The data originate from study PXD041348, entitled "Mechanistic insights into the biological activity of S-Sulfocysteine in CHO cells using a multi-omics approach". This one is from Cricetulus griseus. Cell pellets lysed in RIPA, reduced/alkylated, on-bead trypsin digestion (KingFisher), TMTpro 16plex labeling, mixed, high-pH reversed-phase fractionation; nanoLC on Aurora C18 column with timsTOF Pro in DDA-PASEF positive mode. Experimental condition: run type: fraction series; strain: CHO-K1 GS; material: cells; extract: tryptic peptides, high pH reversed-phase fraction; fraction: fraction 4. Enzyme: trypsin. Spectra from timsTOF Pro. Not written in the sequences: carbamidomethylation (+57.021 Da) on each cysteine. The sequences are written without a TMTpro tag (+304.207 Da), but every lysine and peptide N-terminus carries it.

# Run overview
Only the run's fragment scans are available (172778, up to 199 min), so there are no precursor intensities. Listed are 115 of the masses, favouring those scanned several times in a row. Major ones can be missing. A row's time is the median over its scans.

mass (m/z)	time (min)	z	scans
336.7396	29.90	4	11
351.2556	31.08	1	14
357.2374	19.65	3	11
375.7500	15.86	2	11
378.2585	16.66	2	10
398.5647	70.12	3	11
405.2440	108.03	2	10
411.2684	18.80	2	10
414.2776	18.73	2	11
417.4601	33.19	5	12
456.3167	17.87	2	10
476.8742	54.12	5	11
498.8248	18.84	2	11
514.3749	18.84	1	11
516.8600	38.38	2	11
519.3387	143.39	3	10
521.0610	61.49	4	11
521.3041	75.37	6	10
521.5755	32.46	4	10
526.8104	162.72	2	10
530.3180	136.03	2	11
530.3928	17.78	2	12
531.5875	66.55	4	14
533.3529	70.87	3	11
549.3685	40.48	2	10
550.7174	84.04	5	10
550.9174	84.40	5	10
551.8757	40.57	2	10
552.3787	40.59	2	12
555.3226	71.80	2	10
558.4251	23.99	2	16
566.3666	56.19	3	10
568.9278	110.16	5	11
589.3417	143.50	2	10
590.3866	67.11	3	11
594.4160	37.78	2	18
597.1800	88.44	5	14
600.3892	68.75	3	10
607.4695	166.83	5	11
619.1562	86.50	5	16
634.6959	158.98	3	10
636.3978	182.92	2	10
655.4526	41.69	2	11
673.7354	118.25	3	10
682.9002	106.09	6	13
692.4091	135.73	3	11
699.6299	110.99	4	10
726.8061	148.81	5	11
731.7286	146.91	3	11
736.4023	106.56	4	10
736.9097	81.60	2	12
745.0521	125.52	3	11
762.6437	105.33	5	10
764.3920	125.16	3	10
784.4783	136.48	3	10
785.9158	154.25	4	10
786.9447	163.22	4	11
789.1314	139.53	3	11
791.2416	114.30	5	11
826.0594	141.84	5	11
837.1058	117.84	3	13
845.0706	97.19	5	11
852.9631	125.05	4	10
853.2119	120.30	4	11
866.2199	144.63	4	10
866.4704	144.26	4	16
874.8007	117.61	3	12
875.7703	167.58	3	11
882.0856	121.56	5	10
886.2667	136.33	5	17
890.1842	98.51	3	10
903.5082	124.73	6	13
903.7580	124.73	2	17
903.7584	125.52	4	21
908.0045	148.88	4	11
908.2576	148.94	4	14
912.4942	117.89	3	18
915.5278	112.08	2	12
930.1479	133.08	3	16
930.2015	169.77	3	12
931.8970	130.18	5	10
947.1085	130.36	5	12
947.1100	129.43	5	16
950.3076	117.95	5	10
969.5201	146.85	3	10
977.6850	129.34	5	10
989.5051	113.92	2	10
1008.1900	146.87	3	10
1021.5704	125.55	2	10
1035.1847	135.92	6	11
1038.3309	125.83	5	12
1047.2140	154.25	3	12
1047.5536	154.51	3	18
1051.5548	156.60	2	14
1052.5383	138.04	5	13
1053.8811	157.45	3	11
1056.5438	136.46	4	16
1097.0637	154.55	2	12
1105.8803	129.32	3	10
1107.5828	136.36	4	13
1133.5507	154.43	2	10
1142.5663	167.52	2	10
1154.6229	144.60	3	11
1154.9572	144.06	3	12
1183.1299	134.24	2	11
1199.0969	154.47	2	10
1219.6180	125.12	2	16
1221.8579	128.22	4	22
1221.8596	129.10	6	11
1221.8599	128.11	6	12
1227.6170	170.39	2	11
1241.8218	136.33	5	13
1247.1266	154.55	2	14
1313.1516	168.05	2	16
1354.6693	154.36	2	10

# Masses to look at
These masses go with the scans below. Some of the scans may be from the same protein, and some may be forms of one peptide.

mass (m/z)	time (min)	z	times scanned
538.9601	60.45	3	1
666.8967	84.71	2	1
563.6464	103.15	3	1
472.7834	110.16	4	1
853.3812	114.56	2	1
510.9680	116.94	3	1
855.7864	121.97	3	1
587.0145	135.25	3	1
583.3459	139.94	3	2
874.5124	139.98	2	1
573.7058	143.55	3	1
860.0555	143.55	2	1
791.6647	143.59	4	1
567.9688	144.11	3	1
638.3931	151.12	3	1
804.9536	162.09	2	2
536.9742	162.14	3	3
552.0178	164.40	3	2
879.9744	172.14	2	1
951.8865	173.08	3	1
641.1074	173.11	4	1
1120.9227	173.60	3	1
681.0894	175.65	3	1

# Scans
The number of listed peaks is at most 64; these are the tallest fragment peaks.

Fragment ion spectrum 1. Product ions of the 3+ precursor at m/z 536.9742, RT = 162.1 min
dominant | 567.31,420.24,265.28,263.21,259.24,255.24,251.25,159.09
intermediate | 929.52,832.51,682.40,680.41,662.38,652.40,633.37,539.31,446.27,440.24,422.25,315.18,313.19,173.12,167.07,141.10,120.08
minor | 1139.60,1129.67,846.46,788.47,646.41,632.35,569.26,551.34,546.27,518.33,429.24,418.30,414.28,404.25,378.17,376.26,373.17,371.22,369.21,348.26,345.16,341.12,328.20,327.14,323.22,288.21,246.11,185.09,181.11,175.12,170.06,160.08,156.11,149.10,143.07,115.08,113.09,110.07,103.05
Ion assignments: Imm-F = 120.08, Imm-W = 159.09, y1+ = 175.12, internal WAS-H2O = 327.14, internal WAS = 345.16, b1+ = 420.24, y4-NH3+ = 429.24, y4+ = 446.27, a2+ = 539.31, b2+ = 567.31, y5+ = 632.35, a3+ = 652.40, b3-H2O+ = 662.38, b3+ = 680.41, b5-H2O+ = 846.46, y8+ = 929.52
Sequence: DFLPSLWASIR
Estimated confidence: high, 99%

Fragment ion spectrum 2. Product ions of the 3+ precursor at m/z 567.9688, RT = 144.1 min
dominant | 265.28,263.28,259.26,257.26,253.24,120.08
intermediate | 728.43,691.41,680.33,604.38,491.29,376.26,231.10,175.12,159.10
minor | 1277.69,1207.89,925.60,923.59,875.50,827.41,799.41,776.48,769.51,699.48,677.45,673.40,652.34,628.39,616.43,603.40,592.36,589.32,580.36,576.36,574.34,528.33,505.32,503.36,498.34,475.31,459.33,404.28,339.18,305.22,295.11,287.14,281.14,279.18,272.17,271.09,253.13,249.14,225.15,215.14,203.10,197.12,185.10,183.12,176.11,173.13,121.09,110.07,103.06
Ion assignments: Imm-F = 120.08, Imm-F iso1 = 121.09, y1+ = 175.12, y2+ = 272.17, intact tag = 305.22, b1+ = 376.26, y4+ = 498.34, a4+ = 652.34, b4+ = 680.33, y6+ = 728.43, a5+ = 799.41, b5+ = 827.41, y7+ = 875.50
Sequence: ASCGFFTELLPR
Estimated confidence: high, 99%

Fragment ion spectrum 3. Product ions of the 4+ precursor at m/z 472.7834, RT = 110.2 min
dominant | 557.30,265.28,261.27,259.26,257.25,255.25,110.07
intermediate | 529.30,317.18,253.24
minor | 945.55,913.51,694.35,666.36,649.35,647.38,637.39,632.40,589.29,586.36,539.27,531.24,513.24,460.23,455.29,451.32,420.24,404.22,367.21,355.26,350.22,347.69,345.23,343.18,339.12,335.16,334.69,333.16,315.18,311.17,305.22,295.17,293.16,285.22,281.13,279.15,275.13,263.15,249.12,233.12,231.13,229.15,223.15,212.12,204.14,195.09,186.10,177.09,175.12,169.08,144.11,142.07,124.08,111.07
Ion assignments: Imm-H = 110.07, Imm-H iso1 = 111.07, y1+ = 175.12, b2++ = 279.15, y3+ = 345.23, b3++ = 347.69, internal HLV = 350.22, b4++ = 404.22, b1+ = 420.24, a2+ = 529.30, b2+ = 557.30, y5+ = 586.36, a3+ = 666.36, b3+ = 694.35
Sequence: DHHLVIPSVLQGLR
Estimated confidence: high, 98%

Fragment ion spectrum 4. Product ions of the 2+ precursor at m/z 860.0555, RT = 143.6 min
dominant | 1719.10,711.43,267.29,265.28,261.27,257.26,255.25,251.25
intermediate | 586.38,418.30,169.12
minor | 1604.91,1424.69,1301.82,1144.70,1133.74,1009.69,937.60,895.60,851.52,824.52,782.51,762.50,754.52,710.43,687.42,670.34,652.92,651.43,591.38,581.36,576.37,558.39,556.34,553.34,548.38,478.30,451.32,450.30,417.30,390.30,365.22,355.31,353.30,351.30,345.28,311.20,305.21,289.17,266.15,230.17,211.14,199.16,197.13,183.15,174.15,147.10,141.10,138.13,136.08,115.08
Ion assignments: Imm-Y = 136.08, intact tag = 305.21, a1+ = 390.30, b1+ = 418.30, y1+ = 451.32, a3+ = 558.39, b3+ = 586.38, y3+ = 711.43, b5+ = 782.51, y4+ = 824.52, b6+ = 895.60, y5+ = 937.60, y7+ = 1133.74, y9+ = 1301.82, prec+ = 1719.10
Sequence: LPAPVLLPYK
Estimated confidence: high, 99%

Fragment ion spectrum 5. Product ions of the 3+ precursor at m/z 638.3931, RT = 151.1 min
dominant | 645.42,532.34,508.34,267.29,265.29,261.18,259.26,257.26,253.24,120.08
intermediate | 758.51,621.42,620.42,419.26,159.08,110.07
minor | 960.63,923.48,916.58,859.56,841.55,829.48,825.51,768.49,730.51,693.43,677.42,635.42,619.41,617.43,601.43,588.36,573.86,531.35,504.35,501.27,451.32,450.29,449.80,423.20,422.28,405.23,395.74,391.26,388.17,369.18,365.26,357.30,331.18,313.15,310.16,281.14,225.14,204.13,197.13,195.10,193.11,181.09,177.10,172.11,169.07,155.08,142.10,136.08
Ion assignments: Imm-F = 120.08, a1+ = 391.26, b1+ = 419.26, y1+ = 451.32, a2+ = 504.35, y2+ = 508.34, b2+ = 532.34, a3+ = 617.43, y3+ = 621.42, b3+ = 645.42, a4+ = 730.51, b4+ = 758.51, y4+ = 768.49, y5+ = 825.51, b5-H2O+ = 841.55, b5+ = 859.56, b6+ = 916.58
Sequence: NILLTGATGFLGK
Estimated confidence: high, 99%

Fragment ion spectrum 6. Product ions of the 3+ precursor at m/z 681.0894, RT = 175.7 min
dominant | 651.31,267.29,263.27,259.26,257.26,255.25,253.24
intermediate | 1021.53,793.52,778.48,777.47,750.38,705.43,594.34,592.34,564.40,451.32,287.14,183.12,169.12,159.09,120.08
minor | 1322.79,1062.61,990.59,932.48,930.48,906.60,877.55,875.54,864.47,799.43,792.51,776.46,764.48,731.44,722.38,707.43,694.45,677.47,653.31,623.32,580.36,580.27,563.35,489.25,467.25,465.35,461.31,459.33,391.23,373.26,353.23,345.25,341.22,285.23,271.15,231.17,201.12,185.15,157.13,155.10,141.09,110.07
Ion assignments: nothing assigned
Sequence: none found

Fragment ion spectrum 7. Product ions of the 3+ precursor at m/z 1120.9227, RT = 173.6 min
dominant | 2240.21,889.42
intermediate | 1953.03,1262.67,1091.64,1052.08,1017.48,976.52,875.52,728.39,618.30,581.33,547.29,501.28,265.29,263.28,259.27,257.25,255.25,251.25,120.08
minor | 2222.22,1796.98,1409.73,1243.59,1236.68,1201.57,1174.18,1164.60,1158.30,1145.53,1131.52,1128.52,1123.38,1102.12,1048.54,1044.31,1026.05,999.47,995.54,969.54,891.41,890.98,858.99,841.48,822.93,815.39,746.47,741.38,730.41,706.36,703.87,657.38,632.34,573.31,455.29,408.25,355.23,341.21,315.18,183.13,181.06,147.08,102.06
Ion assignments: Imm-E = 102.06, Imm-F = 120.08, internal QLL = 355.23, internal PLLEQ = 581.33, y5+ = 618.30, y13-H2O++ = 741.38, b5+ = 746.47, b6+ = 875.52, y8+ = 889.42, y17++ = 976.52, y9-H2O+ = 999.47, y9+ = 1017.48, y10-NH3+ = 1128.52, y10+ = 1145.53, b10+ = 1262.67, b11+ = 1409.73
Sequence: ASLAVECGAVFPLLEQLLQQPSSPSCVR
Estimated confidence: fairly high, 90%

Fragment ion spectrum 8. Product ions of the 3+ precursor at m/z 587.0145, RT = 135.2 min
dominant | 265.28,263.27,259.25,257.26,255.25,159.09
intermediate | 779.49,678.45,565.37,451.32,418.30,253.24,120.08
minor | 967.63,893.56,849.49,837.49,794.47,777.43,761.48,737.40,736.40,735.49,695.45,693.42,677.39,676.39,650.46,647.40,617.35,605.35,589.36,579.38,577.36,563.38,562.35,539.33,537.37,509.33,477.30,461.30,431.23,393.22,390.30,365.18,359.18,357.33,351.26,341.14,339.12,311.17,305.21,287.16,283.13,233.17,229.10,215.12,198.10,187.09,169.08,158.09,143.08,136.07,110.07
Ion assignments: Imm-F = 120.08, Imm-W = 159.09, intact tag = 305.21, a1+ = 390.30, b1+ = 418.30, y1+ = 451.32, a2+ = 537.37, y2-NH3+ = 562.35, b2+ = 565.37, y2+ = 579.38, a3+ = 650.46, y3-NH3+ = 676.39, b3+ = 678.45, y3+ = 693.42, b4-H2O+ = 761.48, y4-NH3+ = 777.43, b4+ = 779.49, y4+ = 794.47
Sequence: LFITWTNQK
Estimated confidence: high, 99%

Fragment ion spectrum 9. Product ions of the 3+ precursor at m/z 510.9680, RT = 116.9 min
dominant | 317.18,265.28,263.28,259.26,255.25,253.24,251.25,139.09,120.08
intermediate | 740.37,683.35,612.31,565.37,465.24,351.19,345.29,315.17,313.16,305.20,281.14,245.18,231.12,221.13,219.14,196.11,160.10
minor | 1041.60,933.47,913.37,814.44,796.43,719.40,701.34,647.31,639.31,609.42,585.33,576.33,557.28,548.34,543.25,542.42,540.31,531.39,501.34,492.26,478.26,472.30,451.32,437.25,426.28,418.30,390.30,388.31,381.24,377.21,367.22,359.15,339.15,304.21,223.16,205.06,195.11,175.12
Ion assignments: Imm-F = 120.08, a1+ = 437.25, y1+ = 451.32, b1+ = 465.24, y2-NH3+ = 548.34, b2+ = 612.31, b3+ = 683.35, b4+ = 740.37
Sequence: CFAGLLNK
Estimated confidence: fairly high, 90%

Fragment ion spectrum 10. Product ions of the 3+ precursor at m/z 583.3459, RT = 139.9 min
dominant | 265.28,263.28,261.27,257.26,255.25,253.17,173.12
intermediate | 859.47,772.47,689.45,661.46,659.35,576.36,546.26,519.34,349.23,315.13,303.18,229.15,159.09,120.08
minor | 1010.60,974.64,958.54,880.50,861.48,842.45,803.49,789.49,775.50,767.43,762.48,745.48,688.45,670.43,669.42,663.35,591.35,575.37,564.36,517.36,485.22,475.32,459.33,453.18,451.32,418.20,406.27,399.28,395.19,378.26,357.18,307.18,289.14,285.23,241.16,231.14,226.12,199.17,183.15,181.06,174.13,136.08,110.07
Ion assignments: y3+ = 303.18, a1+ = 378.26, b1+ = 406.27, y4+ = 418.20, b2+ = 519.34, y5+ = 546.26, b3+ = 576.36, y6+ = 659.35, a4+ = 661.46, b4+ = 689.45, y8-NH3+ = 842.45, y8+ = 859.47, y9+ = 958.54
Sequence: TLGLTVSLIQDAGR
Estimated confidence: high, 99%

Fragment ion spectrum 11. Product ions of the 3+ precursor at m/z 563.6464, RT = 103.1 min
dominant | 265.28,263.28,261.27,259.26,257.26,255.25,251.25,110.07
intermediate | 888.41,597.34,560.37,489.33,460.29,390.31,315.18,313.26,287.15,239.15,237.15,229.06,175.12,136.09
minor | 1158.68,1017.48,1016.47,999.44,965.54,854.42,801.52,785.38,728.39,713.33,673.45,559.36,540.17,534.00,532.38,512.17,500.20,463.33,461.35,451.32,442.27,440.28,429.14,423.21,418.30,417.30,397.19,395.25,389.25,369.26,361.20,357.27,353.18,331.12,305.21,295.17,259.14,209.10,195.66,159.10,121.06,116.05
Ion assignments: Imm-H = 110.07, y1+ = 175.12, y2-NH3+ = 259.14, intact tag = 305.21, y3+ = 389.25, a1+ = 390.31, b1+ = 418.30, internal CMH = 429.14, y4-H2O+ = 442.27, y4+ = 460.29, a2+ = 461.35, b2+ = 489.33, a3+ = 532.38, b3+ = 560.37, y5+ = 597.34, b4+ = 673.45, y6+ = 728.39, b5+ = 801.52, y7+ = 888.41, y8-NH3+ = 999.44, y8+ = 1016.47
Sequence: IAALQCMHALTR
Estimated confidence: high, 99%

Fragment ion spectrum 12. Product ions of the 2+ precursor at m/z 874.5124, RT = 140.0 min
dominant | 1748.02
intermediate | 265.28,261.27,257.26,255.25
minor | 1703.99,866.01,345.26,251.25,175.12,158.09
Ion assignments: y1-NH3+ = 158.09, y1+ = 175.12, prec-NH3++ = 866.01, prec+ = 1748.02
Sequence: TLGLTVSLIQDAGR
Estimated confidence: low, 60%

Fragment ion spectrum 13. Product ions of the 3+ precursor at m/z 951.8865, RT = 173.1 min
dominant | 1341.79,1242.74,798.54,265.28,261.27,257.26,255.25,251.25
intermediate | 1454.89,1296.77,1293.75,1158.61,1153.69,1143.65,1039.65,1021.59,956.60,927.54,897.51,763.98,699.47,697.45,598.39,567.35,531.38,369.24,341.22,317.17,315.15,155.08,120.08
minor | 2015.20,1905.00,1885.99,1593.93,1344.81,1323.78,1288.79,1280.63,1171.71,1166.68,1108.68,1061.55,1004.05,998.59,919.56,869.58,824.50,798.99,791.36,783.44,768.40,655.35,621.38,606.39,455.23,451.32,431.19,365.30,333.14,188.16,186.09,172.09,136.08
Ion assignments: Imm-F = 120.08, y1+ = 451.32, b2+ = 531.38, y2+ = 598.39, y3+ = 697.45, b4+ = 699.47, b5+ = 798.54, b6+ = 869.58, y5+ = 927.54, b7+ = 956.60, y6+ = 998.59, b8-H2O+ = 1039.65, b9-H2O+ = 1153.69, y7+ = 1158.61, b9+ = 1171.71, b10+ = 1242.74, b11-H2O+ = 1323.78, b11+ = 1341.79, b12+ = 1454.89
Sequence: IIPAVASTNAVIAAVCATEVFK
Estimated confidence: high, 99%

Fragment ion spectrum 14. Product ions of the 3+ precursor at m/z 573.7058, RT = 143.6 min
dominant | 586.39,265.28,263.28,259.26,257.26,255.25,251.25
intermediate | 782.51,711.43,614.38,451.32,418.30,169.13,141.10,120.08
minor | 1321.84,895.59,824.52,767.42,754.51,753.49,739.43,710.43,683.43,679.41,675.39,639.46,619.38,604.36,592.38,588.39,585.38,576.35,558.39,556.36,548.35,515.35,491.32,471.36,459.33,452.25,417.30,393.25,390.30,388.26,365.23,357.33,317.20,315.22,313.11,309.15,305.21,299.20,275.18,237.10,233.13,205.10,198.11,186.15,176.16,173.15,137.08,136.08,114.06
The same neutral mass as scan 4, in a different charge state and at about the same time. Recurring here: scan 4's b1+, b3+, b5+, b6+, y1+, y3+ and y4+.
Ion assignments: Imm-Y = 136.08, intact tag = 305.21, a1+ = 390.30, b1+ = 418.30, y1+ = 451.32, b2+ = 515.35, a3+ = 558.39, b3+ = 586.39, y2+ = 614.38, b4+ = 683.43, y3+ = 711.43, a5+ = 754.51, b5+ = 782.51, y4+ = 824.52, b6+ = 895.59
Sequence: LPAPVLLPYK
Estimated confidence: high, 99%

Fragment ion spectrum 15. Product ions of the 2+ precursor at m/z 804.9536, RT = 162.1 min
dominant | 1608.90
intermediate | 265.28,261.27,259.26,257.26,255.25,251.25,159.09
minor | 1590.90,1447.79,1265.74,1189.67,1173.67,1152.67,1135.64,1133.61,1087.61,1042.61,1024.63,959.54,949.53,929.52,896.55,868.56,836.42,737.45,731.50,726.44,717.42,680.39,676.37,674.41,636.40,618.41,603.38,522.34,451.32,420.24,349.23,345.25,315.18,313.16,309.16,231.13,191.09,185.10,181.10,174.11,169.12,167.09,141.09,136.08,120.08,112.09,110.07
Same neutral mass as scan 1, at another charge and at about the same time. Shared peaks include that scan's b1+, b3+ and y8+.
Ion assignments: Imm-F = 120.08, Imm-W = 159.09, b1+ = 420.24, b3+ = 680.39, y8+ = 929.52, b6-H2O+ = 959.54, y9+ = 1042.61, y10+ = 1189.67, prec+ = 1608.90
Sequence: DFLPSLWASIR
Estimated confidence: fairly high, 90%

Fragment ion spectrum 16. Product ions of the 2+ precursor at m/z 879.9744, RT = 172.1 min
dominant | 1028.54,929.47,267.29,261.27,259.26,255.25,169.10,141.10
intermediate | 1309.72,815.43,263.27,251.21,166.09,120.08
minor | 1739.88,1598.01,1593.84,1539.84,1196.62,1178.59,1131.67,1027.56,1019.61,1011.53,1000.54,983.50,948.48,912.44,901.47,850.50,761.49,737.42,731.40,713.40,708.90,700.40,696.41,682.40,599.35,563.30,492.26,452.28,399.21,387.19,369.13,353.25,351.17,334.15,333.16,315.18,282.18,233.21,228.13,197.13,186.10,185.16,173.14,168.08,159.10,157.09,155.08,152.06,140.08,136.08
Ion assignments: Imm-F = 120.08, y1+ = 166.09, y3+ = 351.17, b1+ = 452.28, b2+ = 599.35, b3-H2O+ = 682.40, b3+ = 700.40, y7+ = 731.40, b4+ = 815.43, a5+ = 901.47, b5-NH3+ = 912.44, b5+ = 929.47, a6+ = 1000.54, b6+ = 1028.54, b8+ = 1196.62, b9+ = 1309.72, b12+ = 1593.84
Sequence: FFTDNVPALVQGF
Estimated confidence: high, 99%

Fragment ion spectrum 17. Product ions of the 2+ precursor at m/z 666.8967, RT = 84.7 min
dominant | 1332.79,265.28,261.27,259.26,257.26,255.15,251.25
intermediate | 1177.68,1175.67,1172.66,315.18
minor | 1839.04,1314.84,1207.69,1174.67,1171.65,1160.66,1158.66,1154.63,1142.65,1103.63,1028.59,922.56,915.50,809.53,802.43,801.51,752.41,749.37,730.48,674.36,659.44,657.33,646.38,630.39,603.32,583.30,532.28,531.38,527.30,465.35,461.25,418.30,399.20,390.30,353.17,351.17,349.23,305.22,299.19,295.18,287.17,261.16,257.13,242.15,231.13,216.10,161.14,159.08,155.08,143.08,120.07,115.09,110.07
Ion assignments: intact tag = 305.22, y3-H2O+ = 315.18, a1+ = 390.30, b1+ = 418.30, y5+ = 461.25, b2+ = 531.38, y6+ = 532.28, y7+ = 603.32, y8-NH3+ = 657.33, b3+ = 659.44, y8+ = 674.36, b4+ = 730.48, y10+ = 915.50, prec+ = 1332.79
Sequence: LLQAAAGASAR
Estimated confidence: fairly high, 90%

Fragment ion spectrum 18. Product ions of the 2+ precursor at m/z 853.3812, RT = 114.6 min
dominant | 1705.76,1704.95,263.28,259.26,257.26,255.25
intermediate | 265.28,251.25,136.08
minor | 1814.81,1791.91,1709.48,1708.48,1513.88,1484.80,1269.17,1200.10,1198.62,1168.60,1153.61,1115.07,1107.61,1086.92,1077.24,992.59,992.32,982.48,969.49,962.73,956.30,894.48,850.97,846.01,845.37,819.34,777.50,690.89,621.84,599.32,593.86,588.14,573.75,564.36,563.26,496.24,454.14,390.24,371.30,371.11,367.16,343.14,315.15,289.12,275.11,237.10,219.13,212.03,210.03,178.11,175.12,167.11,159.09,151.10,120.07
Ion assignments: nothing assigned
Sequence: unidentified

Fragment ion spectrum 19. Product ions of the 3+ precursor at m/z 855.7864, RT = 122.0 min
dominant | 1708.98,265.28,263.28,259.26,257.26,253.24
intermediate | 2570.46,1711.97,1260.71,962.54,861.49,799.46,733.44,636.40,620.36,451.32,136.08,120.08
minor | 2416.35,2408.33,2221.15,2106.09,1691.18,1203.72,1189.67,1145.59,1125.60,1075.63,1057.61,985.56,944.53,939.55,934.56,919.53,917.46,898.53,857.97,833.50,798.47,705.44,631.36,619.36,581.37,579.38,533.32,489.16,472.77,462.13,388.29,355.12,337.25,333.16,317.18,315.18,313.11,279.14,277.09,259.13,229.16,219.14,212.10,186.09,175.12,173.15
Ion assignments: Imm-Y = 136.08, y1+ = 451.32, b2+ = 533.32, y2+ = 579.38, b3+ = 620.36, y3+ = 636.40, a4+ = 705.44, b4+ = 733.44, y4+ = 799.46, a5+ = 833.50, b5+ = 861.49, y5+ = 898.53, b6-H2O+ = 944.53, b6+ = 962.54, y6+ = 985.56, b7-H2O+ = 1057.61, b7+ = 1075.63, y7+ = 1145.59, b8+ = 1189.67, b9+ = 1260.71
Sequence: LDSLQTLNACCSVYGQK
Estimated confidence: high, 99%

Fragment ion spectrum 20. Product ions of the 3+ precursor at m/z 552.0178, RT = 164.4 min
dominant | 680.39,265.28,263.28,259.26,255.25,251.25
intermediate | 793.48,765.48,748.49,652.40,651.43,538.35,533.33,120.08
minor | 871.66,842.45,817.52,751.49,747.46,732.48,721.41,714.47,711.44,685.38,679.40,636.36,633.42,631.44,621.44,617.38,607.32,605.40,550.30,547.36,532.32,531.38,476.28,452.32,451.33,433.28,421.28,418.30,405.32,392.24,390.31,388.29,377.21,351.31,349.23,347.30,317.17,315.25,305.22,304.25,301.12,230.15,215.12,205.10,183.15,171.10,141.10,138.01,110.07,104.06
Ion assignments: Imm-F = 120.08, a1+ = 390.31, b1+ = 418.30, b2+ = 533.33, y2+ = 538.35, y3-H2O+ = 633.42, y3+ = 651.43, a3+ = 652.40, b3+ = 680.39, y4+ = 748.49, a4+ = 765.48, b4+ = 793.48
Sequence: LDFLIPLSK
Estimated confidence: high, 99%

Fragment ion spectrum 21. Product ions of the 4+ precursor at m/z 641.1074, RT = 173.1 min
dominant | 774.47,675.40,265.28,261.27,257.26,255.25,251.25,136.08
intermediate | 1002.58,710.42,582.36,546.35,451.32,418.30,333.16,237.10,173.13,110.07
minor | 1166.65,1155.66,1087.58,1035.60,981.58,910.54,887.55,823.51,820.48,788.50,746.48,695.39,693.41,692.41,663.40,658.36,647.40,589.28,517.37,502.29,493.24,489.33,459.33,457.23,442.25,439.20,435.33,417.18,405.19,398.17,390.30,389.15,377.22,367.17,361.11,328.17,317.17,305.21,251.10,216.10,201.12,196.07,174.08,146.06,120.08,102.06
Ion assignments: Imm-Y = 136.08, intact tag = 305.21, a1+ = 390.30, b1+ = 418.30, y1+ = 451.32, internal EVLD = 457.23, b2+ = 546.35, y2+ = 582.36, a3+ = 647.40, b3+ = 675.40, y3-H2O+ = 692.41, y3+ = 710.42, b4+ = 774.47, y4+ = 823.51, b5+ = 887.55, y5+ = 910.54, y6+ = 981.58, b6+ = 1002.58
Sequence: LQEVLDYLTNSASLQMK
Estimated confidence: high, 99%

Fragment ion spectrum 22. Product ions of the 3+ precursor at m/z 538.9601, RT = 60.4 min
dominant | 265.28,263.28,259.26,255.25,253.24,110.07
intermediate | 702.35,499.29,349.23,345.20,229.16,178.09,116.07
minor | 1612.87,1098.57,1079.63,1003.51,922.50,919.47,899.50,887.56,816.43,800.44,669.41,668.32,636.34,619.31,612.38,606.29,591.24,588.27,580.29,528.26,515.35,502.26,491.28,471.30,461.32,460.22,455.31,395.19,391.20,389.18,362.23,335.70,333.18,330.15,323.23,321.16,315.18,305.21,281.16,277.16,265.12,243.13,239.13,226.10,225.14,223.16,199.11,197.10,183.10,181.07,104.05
Ion assignments: Imm-M = 104.05, Imm-H = 110.07, y4++ = 239.13, b1+ = 362.23, y4-NH3+ = 460.22, a2+ = 471.30, b2+ = 499.29, y9++ = 502.26, y5-NH3+ = 588.27, b3+ = 612.38, b4+ = 669.41, y6+ = 702.35, b5+ = 800.44, y9+ = 1003.51, y10-H2O+ = 1098.57
Sequence: GHLGMLPQNSTR
Estimated confidence: high, 99%

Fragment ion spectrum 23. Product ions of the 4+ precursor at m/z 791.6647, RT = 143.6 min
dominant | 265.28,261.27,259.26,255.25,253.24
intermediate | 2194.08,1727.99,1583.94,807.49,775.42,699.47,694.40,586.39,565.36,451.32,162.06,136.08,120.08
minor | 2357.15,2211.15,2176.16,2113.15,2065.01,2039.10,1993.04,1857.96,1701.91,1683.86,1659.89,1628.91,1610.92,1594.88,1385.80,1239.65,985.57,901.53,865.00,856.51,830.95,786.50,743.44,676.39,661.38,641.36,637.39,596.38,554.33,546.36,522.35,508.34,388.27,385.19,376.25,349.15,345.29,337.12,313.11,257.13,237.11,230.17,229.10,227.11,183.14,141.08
Ion assignments: nothing assigned
Sequence: no peptide assigned

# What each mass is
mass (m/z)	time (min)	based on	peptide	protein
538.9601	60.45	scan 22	GHLGMLPQNSTR	Ptrh2
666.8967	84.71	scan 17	LLQAAAGASAR	Mms19
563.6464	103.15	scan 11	IAALQCMHALTR	Mms19
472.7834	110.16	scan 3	DHHLVIPSVLQGLR	Mms19
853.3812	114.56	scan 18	not assigned	-
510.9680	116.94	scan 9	CFAGLLNK	Mms19
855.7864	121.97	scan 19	LDSLQTLNACCSVYGQK	Mms19
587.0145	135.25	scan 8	LFITWTNQK	Ints11
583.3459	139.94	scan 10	TLGLTVSLIQDAGR	Ptrh2
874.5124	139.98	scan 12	TLGLTVSLIQDAGR (uncertain)	Ptrh2, if the peptide is right
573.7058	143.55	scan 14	LPAPVLLPYK	Mms19
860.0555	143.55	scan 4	LPAPVLLPYK	Mms19
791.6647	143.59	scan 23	not assigned	-
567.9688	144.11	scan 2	ASCGFFTELLPR	Ipo13
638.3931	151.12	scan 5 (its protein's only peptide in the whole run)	NILLTGATGFLGK	Far1 (rests on one peptide)
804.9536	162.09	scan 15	DFLPSLWASIR	Mms19
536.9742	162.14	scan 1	DFLPSLWASIR	Mms19
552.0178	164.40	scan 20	LDFLIPLSK	Gclc
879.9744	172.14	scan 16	FFTDNVPALVQGF	Mms19
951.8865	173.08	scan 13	IIPAVASTNAVIAAVCATEVFK	Uba3
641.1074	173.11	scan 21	LQEVLDYLTNSASLQMK	Uba3
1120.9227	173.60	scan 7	ASLAVECGAVFPLLEQLLQQPSSPSCVR	Ipo13
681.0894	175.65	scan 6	not assigned	-

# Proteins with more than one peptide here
- Scans 1, 3, 4, 9, 11, 14, 15, 16, 17 and 19: 8 peptides of MMS19 nucleotide excision repair protein (Mms19, A0A8C2MUL4). These scans cover residues 102-115, 277-293, 297-307, 375-385, 761-768, 869-881 and 973-994 of its 1031 residues.
- Scans 2 and 7: 2 peptides of Importin-13 (Ipo13, G3HFG0). These scans cover residues 192-219 and 836-847 of its 963 residues.
- Scans 10 and 22: 2 peptides of Peptidyl-tRNA hydrolase 2, mitochondrial (Ptrh2, A0A9J7GBP1). These scans cover residues 88-99 and 190-203 of its 234 residues. Scan 12 may belong here too.
- Scans 13 and 21: 2 peptides of NEDD8-activating enzyme E1 catalytic subunit (Uba3, A0A8C2MVW7). These scans cover residues 309-330 and 382-398 of its 462 residues.